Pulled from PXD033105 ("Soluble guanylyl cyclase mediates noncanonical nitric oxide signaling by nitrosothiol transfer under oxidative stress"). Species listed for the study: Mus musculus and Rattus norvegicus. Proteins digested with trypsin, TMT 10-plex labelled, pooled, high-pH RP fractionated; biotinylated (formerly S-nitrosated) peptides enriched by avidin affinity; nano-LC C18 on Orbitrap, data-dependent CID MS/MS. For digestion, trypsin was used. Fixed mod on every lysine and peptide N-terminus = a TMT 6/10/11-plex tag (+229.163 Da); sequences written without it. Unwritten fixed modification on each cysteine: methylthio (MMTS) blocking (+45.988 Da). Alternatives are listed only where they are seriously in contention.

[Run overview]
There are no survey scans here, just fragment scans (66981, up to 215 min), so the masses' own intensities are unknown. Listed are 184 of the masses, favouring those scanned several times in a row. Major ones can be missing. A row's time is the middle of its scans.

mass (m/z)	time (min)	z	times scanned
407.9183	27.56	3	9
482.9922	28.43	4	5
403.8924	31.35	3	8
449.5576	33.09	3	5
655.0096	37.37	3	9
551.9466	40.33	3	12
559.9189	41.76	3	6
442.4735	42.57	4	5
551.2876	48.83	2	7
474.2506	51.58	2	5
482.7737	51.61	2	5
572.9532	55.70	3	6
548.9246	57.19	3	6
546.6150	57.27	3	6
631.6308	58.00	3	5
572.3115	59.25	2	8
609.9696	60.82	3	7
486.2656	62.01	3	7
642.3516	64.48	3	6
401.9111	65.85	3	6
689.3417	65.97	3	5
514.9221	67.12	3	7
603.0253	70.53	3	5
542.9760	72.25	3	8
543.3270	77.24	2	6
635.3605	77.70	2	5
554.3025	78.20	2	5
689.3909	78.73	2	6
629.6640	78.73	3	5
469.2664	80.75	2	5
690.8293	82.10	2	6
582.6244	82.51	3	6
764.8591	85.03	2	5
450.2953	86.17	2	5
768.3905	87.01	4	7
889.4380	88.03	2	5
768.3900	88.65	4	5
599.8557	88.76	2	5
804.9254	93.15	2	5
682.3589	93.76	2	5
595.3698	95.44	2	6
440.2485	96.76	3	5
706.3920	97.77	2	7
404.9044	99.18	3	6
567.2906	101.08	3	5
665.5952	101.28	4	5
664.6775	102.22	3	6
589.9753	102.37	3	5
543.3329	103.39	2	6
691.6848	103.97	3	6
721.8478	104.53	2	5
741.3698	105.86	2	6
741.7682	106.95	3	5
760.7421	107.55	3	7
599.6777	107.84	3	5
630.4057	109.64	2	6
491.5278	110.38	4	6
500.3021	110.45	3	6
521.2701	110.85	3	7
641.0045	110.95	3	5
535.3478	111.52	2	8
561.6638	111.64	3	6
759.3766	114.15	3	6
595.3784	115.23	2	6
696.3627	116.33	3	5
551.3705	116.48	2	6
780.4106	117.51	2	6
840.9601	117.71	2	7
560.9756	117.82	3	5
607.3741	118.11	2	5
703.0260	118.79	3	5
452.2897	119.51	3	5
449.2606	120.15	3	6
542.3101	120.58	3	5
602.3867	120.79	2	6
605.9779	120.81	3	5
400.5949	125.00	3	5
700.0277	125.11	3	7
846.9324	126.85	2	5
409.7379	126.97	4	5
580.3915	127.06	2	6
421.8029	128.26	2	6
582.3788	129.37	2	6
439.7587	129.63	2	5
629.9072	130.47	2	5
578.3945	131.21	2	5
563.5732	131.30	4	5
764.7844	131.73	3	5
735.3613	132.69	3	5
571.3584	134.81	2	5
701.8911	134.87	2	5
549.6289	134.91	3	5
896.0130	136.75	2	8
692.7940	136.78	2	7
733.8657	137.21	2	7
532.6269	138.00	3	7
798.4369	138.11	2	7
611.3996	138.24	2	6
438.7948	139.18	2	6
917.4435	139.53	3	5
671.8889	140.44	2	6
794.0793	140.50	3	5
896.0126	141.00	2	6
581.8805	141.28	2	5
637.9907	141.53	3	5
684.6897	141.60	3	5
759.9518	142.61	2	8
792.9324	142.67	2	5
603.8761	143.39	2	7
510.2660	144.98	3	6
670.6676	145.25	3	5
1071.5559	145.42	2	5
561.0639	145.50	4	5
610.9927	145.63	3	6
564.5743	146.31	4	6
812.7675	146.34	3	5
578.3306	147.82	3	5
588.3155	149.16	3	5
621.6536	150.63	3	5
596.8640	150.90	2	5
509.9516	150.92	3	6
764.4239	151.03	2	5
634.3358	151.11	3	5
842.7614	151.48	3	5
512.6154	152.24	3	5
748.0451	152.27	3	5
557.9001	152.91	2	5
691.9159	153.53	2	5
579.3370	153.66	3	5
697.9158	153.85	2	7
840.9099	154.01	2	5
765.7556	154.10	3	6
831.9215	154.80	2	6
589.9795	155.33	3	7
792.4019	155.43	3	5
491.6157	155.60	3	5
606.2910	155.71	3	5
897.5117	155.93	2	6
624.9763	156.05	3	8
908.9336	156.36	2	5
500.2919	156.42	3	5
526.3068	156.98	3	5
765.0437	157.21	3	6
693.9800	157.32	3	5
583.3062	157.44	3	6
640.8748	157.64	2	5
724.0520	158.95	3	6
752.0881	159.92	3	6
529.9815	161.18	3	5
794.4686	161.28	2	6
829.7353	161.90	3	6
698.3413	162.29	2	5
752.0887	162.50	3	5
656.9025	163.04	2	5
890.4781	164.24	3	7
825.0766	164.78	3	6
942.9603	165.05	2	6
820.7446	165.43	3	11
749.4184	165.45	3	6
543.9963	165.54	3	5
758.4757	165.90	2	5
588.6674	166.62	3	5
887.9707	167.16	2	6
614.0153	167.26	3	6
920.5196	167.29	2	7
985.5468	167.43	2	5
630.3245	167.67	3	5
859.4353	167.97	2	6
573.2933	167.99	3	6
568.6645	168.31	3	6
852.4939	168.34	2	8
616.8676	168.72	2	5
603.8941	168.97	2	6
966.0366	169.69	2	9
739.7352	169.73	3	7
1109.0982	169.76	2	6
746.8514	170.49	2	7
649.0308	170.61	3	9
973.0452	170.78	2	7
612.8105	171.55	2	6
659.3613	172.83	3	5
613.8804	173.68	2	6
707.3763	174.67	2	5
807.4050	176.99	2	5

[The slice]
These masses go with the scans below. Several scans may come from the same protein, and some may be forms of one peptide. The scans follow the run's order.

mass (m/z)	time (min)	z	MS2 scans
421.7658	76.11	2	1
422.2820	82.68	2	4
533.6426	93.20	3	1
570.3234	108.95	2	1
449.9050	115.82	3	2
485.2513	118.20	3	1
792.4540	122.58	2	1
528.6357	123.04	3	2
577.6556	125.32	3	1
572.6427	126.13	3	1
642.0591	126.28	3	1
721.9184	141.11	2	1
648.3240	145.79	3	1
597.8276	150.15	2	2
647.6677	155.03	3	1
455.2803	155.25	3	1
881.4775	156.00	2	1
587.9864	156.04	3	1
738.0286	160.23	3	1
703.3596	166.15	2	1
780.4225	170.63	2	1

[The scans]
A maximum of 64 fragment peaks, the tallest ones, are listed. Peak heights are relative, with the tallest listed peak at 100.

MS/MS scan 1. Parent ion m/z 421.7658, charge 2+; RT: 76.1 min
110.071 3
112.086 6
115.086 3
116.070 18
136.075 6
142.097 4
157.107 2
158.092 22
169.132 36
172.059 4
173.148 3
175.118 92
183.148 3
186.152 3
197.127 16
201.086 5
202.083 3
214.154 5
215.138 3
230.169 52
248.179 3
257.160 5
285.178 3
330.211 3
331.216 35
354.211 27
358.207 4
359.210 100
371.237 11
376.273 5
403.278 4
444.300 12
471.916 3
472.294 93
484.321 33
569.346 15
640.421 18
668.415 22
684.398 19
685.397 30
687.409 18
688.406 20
Proposed sequence: no confident match

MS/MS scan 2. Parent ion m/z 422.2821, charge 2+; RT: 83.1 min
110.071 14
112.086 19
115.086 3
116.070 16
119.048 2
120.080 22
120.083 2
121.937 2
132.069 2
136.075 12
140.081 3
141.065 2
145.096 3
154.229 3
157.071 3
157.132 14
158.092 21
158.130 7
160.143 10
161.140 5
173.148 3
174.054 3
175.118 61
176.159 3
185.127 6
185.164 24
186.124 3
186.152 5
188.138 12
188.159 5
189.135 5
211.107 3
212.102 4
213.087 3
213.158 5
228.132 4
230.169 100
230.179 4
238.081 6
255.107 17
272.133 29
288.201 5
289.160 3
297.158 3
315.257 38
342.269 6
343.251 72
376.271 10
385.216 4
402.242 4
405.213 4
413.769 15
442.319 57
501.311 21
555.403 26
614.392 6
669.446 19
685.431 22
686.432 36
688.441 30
Proposed sequence: unknown

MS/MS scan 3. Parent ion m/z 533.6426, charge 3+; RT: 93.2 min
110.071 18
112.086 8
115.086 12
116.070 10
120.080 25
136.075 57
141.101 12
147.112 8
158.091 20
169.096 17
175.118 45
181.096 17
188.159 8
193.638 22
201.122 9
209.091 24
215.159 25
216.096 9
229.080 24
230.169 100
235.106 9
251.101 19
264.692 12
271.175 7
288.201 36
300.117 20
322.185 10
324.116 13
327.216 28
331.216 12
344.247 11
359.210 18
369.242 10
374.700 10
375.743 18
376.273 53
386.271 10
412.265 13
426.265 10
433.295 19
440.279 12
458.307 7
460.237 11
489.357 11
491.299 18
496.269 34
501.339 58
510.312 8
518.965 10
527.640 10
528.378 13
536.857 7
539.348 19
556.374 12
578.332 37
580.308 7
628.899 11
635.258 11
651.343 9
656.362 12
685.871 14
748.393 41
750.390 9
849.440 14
Proposed sequence: RAVPPTPAYELR
Reliability: 99%
Identified fragments: y1 +R 175.118; y2 +L 288.201; y4 +YE 580.308; y5 +A 651.343; y6 +P 748.393; y6(2+) 374.700; y7 +T 849.440; b1 +R 386.271; b1(2+) 193.638; b3 +AV 556.374; b4(2+) +P 327.216; b5(2+) +P 375.743; b6(2+) +T 426.265; b8(2+) +PA 510.312; b10(2+) +YE 656.362; y1-17 158.091; y2-17 271.175; b2-17 440.279; b3-17 539.348; a3 528.378; p-18(3+) 527.640; imm(R-17) 112.086; imm(Y) 136.075; cleaved tag 230.169

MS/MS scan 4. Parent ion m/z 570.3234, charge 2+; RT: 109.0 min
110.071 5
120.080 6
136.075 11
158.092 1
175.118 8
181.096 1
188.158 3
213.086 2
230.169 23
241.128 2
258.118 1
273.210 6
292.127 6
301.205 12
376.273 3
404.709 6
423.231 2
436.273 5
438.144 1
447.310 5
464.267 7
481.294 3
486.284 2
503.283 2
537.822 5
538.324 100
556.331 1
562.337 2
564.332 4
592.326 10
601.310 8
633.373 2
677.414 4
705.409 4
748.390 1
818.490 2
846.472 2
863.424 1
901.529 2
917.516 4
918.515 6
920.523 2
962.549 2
Proposed sequence: AYQILM(ox)R
Reliability: 99%
Identified fragments: y1 +R 175.118; b1 +A 301.205; b2 +Y 464.267; b3 +Q 592.326; b4 +I 705.409; b5 +L 818.490; y1-17 158.092; b6-64 901.529; a1 273.210; a2 436.273; a3 564.332; a4 677.414; p-64(2+) 538.324; imm(Y) 136.075; cleaved tag 230.169

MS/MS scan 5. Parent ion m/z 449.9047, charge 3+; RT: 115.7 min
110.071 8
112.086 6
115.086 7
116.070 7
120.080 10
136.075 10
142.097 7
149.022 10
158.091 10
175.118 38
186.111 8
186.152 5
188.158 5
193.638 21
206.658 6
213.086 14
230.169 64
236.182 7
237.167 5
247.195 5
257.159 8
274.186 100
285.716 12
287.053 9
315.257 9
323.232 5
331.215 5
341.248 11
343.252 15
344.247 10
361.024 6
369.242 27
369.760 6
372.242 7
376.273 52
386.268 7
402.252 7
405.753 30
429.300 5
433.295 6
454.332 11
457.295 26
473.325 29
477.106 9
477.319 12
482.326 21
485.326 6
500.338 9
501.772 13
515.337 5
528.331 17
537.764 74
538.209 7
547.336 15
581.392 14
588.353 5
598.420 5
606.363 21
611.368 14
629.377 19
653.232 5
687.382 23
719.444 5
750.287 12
Proposed sequence: RLVPDCDVR
Reliability: 99%
Identified fragments: y1 +R 175.118; y2 +V 274.186; y4 +CD 538.209; y5 +D 653.232; y6 +P 750.287; b1 +R 386.268; b1(2+) 193.638; b3 +LV 598.420; b5(2+) +PD 405.753; b7(2+) +CD 537.764; y1-17 158.091; y2-17 257.159; b2-17 482.326; b3-17 581.392; PDCD internal 477.106; imm(R-17) 112.086; cleaved tag 230.169

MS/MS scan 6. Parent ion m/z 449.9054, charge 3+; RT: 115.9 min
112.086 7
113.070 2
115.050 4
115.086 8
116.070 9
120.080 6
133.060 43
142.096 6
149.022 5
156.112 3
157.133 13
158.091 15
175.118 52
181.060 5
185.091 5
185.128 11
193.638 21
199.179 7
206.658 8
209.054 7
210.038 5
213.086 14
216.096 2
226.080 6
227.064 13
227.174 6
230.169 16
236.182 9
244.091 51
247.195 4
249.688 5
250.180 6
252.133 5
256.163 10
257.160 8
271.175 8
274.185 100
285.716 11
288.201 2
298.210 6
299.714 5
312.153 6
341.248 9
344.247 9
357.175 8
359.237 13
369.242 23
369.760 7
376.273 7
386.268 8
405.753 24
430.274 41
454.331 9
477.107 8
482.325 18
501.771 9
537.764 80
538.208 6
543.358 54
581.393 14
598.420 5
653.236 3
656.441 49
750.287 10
The same precursor as scan 5 and at about the same time. Recurring here: scan 5's b3, b5(2+), b7(2+), y1, y2, y4, y5 and y6.
Proposed sequence: RLVPDCDVR
Reliability: 99%
Identified fragments: y1 +R 175.118; y2 +V 274.185; y4 +CD 538.208; y5 +D 653.236; y6 +P 750.287; b1 +R 386.268; b1(2+) 193.638; b2(2+) +L 250.180; b3 +V 598.420; b3(2+) 299.714; b5(2+) +PD 405.753; b7(2+) +CD 537.764; y1-17 158.091; y2-17 257.160; b2-17 482.325; b3-17 581.393; VPD internal 312.153; PDCD internal 477.107; imm(R-17) 112.086; cleaved tag 230.169

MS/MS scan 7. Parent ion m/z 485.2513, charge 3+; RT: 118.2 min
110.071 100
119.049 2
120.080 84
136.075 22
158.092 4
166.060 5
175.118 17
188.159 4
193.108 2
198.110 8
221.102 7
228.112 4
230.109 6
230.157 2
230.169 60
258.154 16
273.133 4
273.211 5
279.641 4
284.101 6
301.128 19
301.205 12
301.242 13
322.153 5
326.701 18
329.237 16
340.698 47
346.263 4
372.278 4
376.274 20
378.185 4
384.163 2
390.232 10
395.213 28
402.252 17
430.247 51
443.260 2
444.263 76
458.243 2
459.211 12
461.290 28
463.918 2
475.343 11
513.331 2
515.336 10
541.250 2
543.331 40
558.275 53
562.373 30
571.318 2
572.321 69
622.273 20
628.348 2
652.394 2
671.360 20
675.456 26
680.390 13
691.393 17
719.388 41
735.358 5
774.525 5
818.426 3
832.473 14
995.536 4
Proposed sequence: VDQFLYHM(ox)R
Reliability: 99%
Identified fragments: y1 +R 175.118; y2 +M(ox) 322.153; y3 +H 459.211; y3(2+) 230.109; y4 +Y 622.273; y5 +L 735.358; b1 +V 329.237; b2 +D 444.263; b3 +Q 572.321; b4 +F 719.388; b5 +L 832.473; b6 +Y 995.536; y1-17 158.092; y2-64 258.154; y3-64 395.213; y3-64(2+) 198.110; y4-64 558.275; y5-64 671.360; y6-64 818.426; a1 301.242; a4 691.393; p-64(3+) 463.918; YH-28 internal 273.133; YH internal 301.128; imm(H) 110.071; imm(F) 120.080; imm(Y) 136.075; cleaved tag 230.169

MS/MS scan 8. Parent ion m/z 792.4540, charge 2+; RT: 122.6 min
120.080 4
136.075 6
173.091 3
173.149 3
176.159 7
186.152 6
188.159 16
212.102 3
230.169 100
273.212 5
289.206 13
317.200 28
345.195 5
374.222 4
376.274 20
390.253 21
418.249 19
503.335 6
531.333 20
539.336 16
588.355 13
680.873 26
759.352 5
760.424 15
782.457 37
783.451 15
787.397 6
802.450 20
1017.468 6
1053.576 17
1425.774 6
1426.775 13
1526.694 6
Proposed sequence: STIGVDGSVYK
Reliability: 99%
Identified fragments: y1 +K 376.274; y2 +Y 539.336; y5 +GSV 782.457; y8 +GVD 1053.576; b1 +S 317.200; b2 +T 418.249; b3 +I 531.333; b4 +G 588.355; b6 +VD 802.450; a1 289.206; a2 390.253; a3 503.335; p-18(2+) 783.451; imm(Y) 136.075; cleaved tag 230.169

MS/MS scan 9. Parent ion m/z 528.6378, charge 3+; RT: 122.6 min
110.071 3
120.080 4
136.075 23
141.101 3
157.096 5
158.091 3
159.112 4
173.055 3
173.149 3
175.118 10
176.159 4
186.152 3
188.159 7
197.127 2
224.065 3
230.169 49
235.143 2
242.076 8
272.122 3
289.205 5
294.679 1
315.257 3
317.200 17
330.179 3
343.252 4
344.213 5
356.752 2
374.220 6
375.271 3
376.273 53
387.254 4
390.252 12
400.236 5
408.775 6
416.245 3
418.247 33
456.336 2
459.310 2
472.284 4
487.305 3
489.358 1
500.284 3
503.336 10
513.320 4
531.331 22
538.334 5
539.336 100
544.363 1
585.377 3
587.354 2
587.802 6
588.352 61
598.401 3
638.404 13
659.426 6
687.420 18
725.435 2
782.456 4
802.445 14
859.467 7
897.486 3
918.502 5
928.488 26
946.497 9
The same neutral mass as scan 8, in a different charge state and at about the same time. Shared peaks include that scan's b1, b2, b3, b4, b6, y1, y2 and y5.
Proposed sequence: STIGVDGSVYK
Reliability: 99%
Identified fragments: y1 +K 376.273; y2 +Y 539.336; y3 +V 638.404; y4 +S 725.435; y5 +G 782.456; y6 +D 897.486; b1 +S 317.200; b2 +T 418.247; b3 +I 531.331; b4 +G 588.352; b5 +V 687.420; b6 +D 802.445; b7 +G 859.467; b8 +S 946.497; b2-18 400.236; b3-18 513.320; b8-18 928.488; a1 289.205; a2 390.252; a3 503.336; a5 659.426; a8 918.502; GV internal 157.096; DG internal 173.055; GVD internal 272.122; imm(Y) 136.075; cleaved tag 230.169

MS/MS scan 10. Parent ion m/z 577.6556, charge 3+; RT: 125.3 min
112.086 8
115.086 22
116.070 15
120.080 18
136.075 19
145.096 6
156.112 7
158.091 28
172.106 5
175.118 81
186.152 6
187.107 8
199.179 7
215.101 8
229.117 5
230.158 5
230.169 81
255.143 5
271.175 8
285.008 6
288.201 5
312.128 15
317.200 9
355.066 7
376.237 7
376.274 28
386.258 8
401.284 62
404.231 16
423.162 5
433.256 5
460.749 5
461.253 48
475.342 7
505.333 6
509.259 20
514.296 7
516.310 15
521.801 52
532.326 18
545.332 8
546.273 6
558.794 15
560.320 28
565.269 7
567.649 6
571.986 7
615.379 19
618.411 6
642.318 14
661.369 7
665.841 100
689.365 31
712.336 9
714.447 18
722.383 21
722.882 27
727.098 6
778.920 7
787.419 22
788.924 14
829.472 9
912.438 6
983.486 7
Proposed sequence: SSGVEGRDVVDLIR
Reliability: 99%
Identified fragments: y1 +R 175.118; y2 +I 288.201; y3 +L 401.284; y4 +D 516.310; y5 +V 615.379; y6 +V 714.447; y7 +D 829.472; y9(2+) +GR 521.801; b1 +S 317.200; b2 +S 404.231; b3 +G 461.253; b4 +V 560.320; b5 +E 689.365; b8(2+) +GRD 509.259; b9(2+) +V 558.794; b11(2+) +VD 665.841; b12(2+) +L 722.383; b13(2+) +I 778.920; y1-17 158.091; y2-17 271.175; a2 376.237; a3 433.256; a4 532.326; a5 661.369; DV-28 internal 187.107; DV internal 215.101; VE internal 229.117; imm(R-17) 112.086; cleaved tag 230.169; b12(2+) isotope 722.882

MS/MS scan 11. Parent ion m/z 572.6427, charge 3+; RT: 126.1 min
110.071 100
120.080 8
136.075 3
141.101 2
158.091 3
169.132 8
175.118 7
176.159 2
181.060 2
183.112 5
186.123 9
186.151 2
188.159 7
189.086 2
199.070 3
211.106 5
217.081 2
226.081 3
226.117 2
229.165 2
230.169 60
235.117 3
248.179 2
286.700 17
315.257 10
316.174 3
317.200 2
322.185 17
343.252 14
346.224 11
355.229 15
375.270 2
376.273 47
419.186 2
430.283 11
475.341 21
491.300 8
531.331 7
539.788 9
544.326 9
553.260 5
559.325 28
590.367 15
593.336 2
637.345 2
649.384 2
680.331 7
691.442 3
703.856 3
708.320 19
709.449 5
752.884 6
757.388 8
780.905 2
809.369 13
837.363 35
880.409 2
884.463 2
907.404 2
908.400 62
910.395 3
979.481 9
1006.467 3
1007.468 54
Proposed sequence: ISECEAVHPVK
Reliability: 99%
Identified fragments: y1 +K 376.273; y2 +V 475.341; y3(2+) +P 286.700; y4 +H 709.449; y4(2+) 355.229; b1 +I 343.252; b2 +S 430.283; b3 +E 559.325; b4 +C 708.320; b5 +E 837.363; b6 +A 908.400; b7 +V 1007.468; y4-18 691.442; a1 315.257; a3 531.331; a4 680.331; a5 809.369; a6 880.409; SE-28 internal 189.086; SE-18 internal 199.070; SE internal 217.081; HP internal 235.117; imm(H) 110.071; cleaved tag 230.169

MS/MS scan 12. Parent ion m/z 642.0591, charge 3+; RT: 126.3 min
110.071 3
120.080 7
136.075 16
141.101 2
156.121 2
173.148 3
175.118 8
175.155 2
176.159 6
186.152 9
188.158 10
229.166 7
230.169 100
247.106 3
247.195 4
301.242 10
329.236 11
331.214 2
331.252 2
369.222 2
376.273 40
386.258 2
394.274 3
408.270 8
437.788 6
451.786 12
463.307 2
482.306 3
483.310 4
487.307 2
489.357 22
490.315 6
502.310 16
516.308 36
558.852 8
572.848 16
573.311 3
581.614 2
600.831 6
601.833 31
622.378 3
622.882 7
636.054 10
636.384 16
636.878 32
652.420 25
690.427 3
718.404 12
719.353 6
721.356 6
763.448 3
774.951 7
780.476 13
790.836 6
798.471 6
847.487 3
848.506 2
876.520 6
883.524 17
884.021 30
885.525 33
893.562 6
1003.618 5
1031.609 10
Proposed sequence: VKESEIQYLK
Reliability: 99%
Identified fragments: y1 +K 376.273; y2 +L 489.357; y3 +Y 652.420; y4 +Q 780.476; y5 +I 893.562; y9(2+) 798.471; b1 +V 329.236; b3(2+) +KE 408.270; b4(2+) +S 451.786; b5 +E 1031.609; b5(2+) 516.308; b6(2+) +I 572.848; b7(2+) +Q 636.878; b8(2+) +Y 718.404; b9(2+) +L 774.951; y4-17 763.448; a1 301.242; a5 1003.618; p-18(3+) 636.054; p-17(3+) 636.384; KE internal 487.307; imm(Y) 136.075; cleaved tag 230.169

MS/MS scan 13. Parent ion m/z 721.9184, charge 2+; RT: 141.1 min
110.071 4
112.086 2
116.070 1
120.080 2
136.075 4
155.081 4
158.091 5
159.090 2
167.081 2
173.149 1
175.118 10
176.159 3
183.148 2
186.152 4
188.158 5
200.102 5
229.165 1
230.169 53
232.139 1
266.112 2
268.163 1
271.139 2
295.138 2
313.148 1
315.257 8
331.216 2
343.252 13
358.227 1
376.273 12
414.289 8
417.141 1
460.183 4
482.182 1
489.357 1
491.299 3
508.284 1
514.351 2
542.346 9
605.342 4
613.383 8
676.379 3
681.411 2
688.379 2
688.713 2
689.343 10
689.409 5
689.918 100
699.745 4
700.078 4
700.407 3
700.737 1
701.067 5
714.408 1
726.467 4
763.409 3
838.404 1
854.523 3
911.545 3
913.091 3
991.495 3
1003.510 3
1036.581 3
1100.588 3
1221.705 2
Proposed sequence: LAQALQGPLM(ox)R
Reliability: 99%
Identified fragments: y1 +R 175.118; y10 1100.588; b1 +L 343.252; b2 +A 414.289; b3 +Q 542.346; b4 +A 613.383; b5 +L 726.467; b6 +Q 854.523; b7 +G 911.545; y1-17 158.091; y10-64 1036.581; a1 315.257; a3 514.351; p-64(2+) 689.918; GPL internal 268.163; AQA internal 271.139; imm(R-17) 112.086; cleaved tag 230.169

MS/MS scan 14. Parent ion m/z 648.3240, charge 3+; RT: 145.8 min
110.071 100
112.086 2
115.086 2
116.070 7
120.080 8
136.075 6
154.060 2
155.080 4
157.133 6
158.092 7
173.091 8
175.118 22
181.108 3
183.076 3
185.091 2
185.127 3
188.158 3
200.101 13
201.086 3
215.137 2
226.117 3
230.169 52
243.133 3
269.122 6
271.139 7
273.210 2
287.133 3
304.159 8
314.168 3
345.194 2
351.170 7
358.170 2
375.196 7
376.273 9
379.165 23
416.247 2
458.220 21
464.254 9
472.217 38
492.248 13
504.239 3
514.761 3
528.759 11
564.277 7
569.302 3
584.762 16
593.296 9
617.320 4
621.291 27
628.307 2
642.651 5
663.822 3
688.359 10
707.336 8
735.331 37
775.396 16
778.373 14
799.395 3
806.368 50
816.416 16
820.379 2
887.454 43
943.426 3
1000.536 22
Proposed sequence: CLENAHLAQALEAER
Reliability: 99%
Identified fragments: y1 +R 175.118; y2 +E 304.159; y3 +A 375.196; y4 +E 504.239; y5 +L 617.320; y6 +A 688.359; y7 +Q 816.416; y8 +A 887.454; y9 +L 1000.536; y10(2+) +H 569.302; b1 +C 379.165; b2 +L 492.248; b3 +E 621.291; b4 +N 735.331; b5 +A 806.368; b6 +H 943.426; b6(2+) 472.217; b7(2+) +L 528.759; b8(2+) +A 564.277; b9(2+) +Q 628.307; b10(2+) +A 663.822; y1-17 158.092; y2-17 287.133; y3-17 358.170; y7-17 799.395; a1 351.170; a2 464.254; a3 593.296; a4 707.336; a5 778.373; p-17(3+) 642.651; LA-28 internal 157.133; EA-28 internal 173.091; EA-18 internal 183.076; LA internal 185.127; AQ internal 200.101; EA internal 201.086; LE-28 internal 215.137; LE internal 243.133; AQA internal 271.139; ALE internal 314.168; imm(H) 110.071; imm(R-17) 112.086; cleaved tag 230.169

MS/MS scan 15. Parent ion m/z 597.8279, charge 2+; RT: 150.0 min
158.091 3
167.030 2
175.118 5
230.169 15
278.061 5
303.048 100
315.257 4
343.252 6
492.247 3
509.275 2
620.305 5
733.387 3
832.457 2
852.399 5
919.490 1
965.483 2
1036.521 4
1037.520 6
Proposed sequence: ICQIVSTR
Reliability: 99%
Identified fragments: y1 +R 175.118; y7 852.399; b1 +I 343.252; b2 +C 492.247; b3 +Q 620.305; b4 +I 733.387; b5 +V 832.457; b6 +S 919.490; y1-17 158.091; a1 315.257; cleaved tag 230.169

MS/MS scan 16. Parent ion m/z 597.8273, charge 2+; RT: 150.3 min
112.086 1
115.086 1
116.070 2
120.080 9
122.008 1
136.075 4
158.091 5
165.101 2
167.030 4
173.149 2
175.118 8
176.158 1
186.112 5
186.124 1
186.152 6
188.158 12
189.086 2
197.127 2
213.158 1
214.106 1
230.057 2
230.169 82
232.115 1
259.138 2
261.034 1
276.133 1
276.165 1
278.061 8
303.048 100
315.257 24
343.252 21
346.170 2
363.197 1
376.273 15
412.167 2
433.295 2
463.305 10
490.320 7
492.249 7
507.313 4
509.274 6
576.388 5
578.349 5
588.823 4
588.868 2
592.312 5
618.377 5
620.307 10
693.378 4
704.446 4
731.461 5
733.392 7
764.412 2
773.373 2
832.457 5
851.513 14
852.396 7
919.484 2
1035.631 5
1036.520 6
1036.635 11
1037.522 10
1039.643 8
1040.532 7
The same precursor as scan 15 and at about the same time. Shared peaks include scan 15's b1, b2, b3, b4, b5, b6, y1 and y7.
Proposed sequence: ICQIVSTR
Reliability: 99%
Identified fragments: y1 +R 175.118; y2 +T 276.165; y3 +S 363.197; y7 852.396; b1 +I 343.252; b2 +C 492.249; b3 +Q 620.307; b4 +I 733.392; b5 +V 832.457; b6 +S 919.484; y1-17 158.091; y2-17 259.138; y3-17 346.170; a1 315.257; a3 592.312; p-18(2+) 588.823; imm(R-17) 112.086; cleaved tag 230.169

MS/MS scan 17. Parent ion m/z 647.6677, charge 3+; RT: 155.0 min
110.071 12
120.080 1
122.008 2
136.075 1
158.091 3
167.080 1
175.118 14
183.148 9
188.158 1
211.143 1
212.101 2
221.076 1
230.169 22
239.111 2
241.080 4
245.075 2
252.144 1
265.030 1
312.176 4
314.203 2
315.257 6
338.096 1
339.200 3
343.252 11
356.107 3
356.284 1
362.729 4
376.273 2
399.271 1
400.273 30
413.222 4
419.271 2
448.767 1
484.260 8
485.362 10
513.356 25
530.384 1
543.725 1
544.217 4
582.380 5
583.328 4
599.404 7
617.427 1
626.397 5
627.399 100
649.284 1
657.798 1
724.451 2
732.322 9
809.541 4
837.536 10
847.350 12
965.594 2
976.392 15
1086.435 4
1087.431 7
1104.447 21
Proposed sequence: LGLNPLQEDCVATHR
Reliability: 99%
Identified fragments: y1 +R 175.118; y2 +H 312.176; y3 +T 413.222; y4 +A 484.260; y5 +V 583.328; y6 +C 732.322; y7 +D 847.350; y8 +E 976.392; y9 +Q 1104.447; y11(2+) +PL 657.798; b1 +L 343.252; b2 +G 400.273; b3 +L 513.356; b4 +N 627.399; b5 +P 724.451; b6 +L 837.536; b7 +Q 965.594; y1-17 158.091; y9-18 1086.435; y9-17 1087.431; y9-18(2+) 543.725; y9-17(2+) 544.217; y11-17(2+) 649.284; a1 315.257; a3 485.362; a4 599.404; a6 809.541; PL-28 internal 183.148; PL internal 211.143; NP internal 212.101; TH internal 239.111; ED internal 245.075; DC internal 265.030; PLQ internal 339.200; imm(H) 110.071; cleaved tag 230.169

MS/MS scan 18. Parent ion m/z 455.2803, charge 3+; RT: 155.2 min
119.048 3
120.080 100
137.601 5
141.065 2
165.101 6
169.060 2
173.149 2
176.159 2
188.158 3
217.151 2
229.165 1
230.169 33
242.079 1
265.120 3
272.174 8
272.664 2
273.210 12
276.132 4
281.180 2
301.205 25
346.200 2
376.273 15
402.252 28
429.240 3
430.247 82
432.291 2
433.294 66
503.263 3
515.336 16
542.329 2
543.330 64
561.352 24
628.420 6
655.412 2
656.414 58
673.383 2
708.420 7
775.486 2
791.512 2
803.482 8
Proposed sequence: AELLFQGK
Reliability: 99%
Identified fragments: y1 +K 376.273; y2 +G 433.294; y2(2+) 217.151; y3 +Q 561.352; y3(2+) 281.180; y4 +F 708.420; b1 +A 301.205; b2 +E 430.247; b3 +L 543.330; b4 +L 656.414; b5 +F 803.482; y3-17(2+) 272.664; y4-17(2+) 346.200; a1 273.210; a2 402.252; a3 515.336; a4 628.420; a5 775.486; FQ internal 276.132; imm(F) 120.080; cleaved tag 230.169

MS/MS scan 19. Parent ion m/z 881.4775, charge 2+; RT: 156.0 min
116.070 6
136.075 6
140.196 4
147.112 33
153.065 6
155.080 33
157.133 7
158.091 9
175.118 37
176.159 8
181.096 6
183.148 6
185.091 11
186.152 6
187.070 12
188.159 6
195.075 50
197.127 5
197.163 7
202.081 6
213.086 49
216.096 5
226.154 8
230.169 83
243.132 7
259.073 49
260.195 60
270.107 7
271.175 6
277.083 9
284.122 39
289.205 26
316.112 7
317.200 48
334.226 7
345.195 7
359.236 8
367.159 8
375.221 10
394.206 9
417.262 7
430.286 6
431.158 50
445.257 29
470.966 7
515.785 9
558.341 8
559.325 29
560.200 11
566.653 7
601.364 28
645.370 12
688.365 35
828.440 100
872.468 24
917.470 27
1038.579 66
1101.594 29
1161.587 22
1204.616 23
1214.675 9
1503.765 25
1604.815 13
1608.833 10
Proposed sequence: SQISSINSDIEALR
Reliability: 99%
Identified fragments: y1 +R 175.118; y3 +AL 359.236; y5 +IE 601.364; y8 +NSD 917.470; y9(2+) +I 515.785; y11 +SS 1204.616; b1 +S 317.200; b2 +Q 445.257; b3 +I 558.341; b4 +S 645.370; b9 1161.587; y1-17 158.091; y2-17 271.175; a1 289.205; a2 417.262; p-18(2+) 872.468; cleaved tag 230.169

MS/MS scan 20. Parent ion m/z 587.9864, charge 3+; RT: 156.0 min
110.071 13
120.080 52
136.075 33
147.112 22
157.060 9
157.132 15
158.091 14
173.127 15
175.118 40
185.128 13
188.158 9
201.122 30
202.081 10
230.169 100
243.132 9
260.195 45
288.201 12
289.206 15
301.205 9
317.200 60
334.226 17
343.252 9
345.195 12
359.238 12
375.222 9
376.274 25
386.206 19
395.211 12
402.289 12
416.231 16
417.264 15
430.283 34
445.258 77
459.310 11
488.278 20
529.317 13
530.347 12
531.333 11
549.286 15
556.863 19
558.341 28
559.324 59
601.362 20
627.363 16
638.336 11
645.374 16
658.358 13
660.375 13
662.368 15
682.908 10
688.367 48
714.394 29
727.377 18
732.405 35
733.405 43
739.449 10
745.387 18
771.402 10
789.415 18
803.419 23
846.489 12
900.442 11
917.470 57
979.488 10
The same neutral mass as scan 19, at another charge and at about the same time. Shared peaks include scan 19's b1, b2, b3, b4, y1, y3, y5 and y8.
Proposed sequence: SQISSINSDIEALR
Reliability: 99%
Identified fragments: y1 +R 175.118; y2 +L 288.201; y3 +A 359.238; y4 +E 488.278; y5 +I 601.362; y7 +SD 803.419; y8 +N 917.470; b1 +S 317.200; b2 +Q 445.258; b3 +I 558.341; b4 +S 645.374; b5 +S 732.405; y1-17 158.091; y8-17 900.442; b4-18 627.363; b5-18 714.394; a1 289.206; a2 417.264; a3 530.347; cleaved tag 230.169

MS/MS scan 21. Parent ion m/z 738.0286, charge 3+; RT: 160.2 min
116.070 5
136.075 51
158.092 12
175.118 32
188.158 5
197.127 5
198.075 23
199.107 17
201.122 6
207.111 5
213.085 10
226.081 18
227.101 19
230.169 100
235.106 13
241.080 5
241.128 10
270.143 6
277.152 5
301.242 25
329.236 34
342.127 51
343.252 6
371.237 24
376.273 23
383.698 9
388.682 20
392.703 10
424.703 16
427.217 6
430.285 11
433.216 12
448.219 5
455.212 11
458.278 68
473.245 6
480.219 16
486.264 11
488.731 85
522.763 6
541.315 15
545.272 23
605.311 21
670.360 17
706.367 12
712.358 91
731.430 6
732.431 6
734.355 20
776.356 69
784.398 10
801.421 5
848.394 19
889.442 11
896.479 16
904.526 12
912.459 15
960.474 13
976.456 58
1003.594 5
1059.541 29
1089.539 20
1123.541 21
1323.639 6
Proposed sequence: VEM(ox)ENQIYAIPEDIM(ox)R
Reliability: 99%
Identified fragments: y1 +R 175.118; y6 776.356; y6(2+) 388.682; y7 +I 889.442; y8 +A 960.474; y9 +Y 1123.541; b1 +V 329.236; b2 +E 458.278; b3 +M(ox) 605.311; b4 +E 734.355; b5 +N 848.394; b6 +Q 976.456; b7 +I 1089.539; b9 +YA 1323.639; y1-17 158.092; y3-64 371.237; y4-64 486.264; y6-64 712.358; y8-64 896.479; y9-64 1059.541; b3-64 541.315; b4-64 670.360; b5-64 784.398; b6-64 912.459; a1 301.242; a2 430.285; PED internal 342.127; IPED internal 455.212; imm(Y) 136.075; cleaved tag 230.169

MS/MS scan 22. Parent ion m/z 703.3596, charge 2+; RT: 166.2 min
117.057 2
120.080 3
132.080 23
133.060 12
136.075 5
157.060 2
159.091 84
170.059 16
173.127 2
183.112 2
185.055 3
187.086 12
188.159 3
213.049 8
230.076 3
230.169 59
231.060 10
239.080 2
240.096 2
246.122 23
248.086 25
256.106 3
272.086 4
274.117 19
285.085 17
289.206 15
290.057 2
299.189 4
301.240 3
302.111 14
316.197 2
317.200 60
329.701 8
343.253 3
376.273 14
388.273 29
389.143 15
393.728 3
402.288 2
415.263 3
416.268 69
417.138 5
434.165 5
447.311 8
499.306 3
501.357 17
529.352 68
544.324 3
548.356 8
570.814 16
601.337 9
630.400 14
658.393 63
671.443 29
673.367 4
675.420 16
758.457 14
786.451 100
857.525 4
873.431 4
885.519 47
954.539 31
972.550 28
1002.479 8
Proposed sequence: SVIEQVSWDN
Reliability: 99%
Identified fragments: y1 +N 133.060; y2 +D 248.086; y3 +W 434.165; b1 +S 317.200; b2 +V 416.268; b3 +I 529.352; b4 +E 658.393; b5 +Q 786.451; b6 +V 885.519; b7 +S 972.550; y2-18 230.076; y2-17 231.060; y3-17 417.138; b7-18 954.539; a1 289.206; a2 388.273; a3 501.357; a4 630.400; a5 758.457; a6 857.525; SW-28 internal 246.122; SW-18 internal 256.106; SW internal 274.117; WD internal 302.111; SWD internal 389.143; imm(W) 159.091; cleaved tag 230.169

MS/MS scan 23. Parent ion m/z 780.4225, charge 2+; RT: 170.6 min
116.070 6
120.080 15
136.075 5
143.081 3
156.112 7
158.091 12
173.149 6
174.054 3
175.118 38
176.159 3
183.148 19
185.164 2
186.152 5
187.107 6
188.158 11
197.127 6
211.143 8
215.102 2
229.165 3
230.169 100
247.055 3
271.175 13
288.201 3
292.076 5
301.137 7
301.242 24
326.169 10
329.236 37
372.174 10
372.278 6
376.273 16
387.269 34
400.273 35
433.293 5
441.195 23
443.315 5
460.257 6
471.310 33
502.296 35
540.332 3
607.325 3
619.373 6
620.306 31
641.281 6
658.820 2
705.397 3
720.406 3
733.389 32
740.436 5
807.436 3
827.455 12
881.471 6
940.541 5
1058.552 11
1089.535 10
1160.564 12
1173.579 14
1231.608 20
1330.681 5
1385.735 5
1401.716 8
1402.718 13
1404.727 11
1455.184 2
Proposed sequence: VAACLPIDDVLR
Reliability: 99%
Identified fragments: y1 +R 175.118; y2 +L 288.201; y3 +V 387.269; y4 +D 502.296; y7 +PID 827.455; y8 +L 940.541; y9 +C 1089.535; y10 +A 1160.564; y11 +A 1231.608; b1 +V 329.236; b2 +A 400.273; b3 +A 471.310; b4 +C 620.306; b5 +L 733.389; b8 +PID 1058.552; b9 +D 1173.579; b11 +VL 1385.735; y1-17 158.091; y2-17 271.175; a1 301.242; a2 372.278; a3 443.315; a5 705.397; AA internal 143.081; LP-28 internal 183.148; DV-28 internal 187.107; LP internal 211.143; DV internal 215.102; AAC internal 292.076; PID internal 326.169; PIDD internal 441.195; cleaved tag 230.169

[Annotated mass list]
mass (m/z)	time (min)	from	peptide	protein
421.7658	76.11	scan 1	not assigned	-
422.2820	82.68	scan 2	not assigned	-
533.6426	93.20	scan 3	RAVPPTPAYELR	Mlycd
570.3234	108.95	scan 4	AYQILM(ox)R	Hk2
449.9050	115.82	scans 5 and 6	RLVPDCDVR	Hk2
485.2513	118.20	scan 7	VDQFLYHM(ox)R	Hk2
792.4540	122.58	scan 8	STIGVDGSVYK	Hk2
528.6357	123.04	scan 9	STIGVDGSVYK	Hk2
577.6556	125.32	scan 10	SSGVEGRDVVDLIR	Hk2
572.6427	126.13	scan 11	ISECEAVHPVK	Mlycd
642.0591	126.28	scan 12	VKESEIQYLK	Mprip
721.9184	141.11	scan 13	LAQALQGPLM(ox)R	Mlycd
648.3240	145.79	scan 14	CLENAHLAQALEAER	Mprip
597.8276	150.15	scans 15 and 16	ICQIVSTR	Hk2
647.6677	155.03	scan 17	LGLNPLQEDCVATHR	Hk2
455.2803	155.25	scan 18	AELLFQGK	Hk2
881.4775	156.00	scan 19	SQISSINSDIEALR	Mprip
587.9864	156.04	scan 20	SQISSINSDIEALR	Mprip
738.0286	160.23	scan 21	VEM(ox)ENQIYAIPEDIM(ox)R	Hk2
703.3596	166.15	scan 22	SVIEQVSWDN	Mprip
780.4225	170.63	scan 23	VAACLPIDDVLR	Crbn

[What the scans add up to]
- Scans 3, 11 and 13: 3 peptides of Malonyl-CoA decarboxylase, mitochondrial (Mlycd, Q920F5, Rattus norvegicus). These scans cover residues 45-56, 211-221 and 389-399 of its 492 residues.
- Scans 4, 5, 6, 7, 8, 9, 10, 15, 16, 17, 18 and 21: 9 peptides of Hexokinase-2 (Hk2, P27881, Rattus norvegicus). These scans cover residues 22-30, 105-120, 177-190, 316-323, 352-381, 408-418 and 433-441 of its 917 residues.
- Scans 12, 14, 19, 20 and 22: 4 peptides of Myosin phosphatase Rho-interacting protein (Mprip, Q9ERE6, Rattus norvegicus). These scans cover residues 797-810, 835-849, 912-921 and 1020-1029 of its 1029 residues.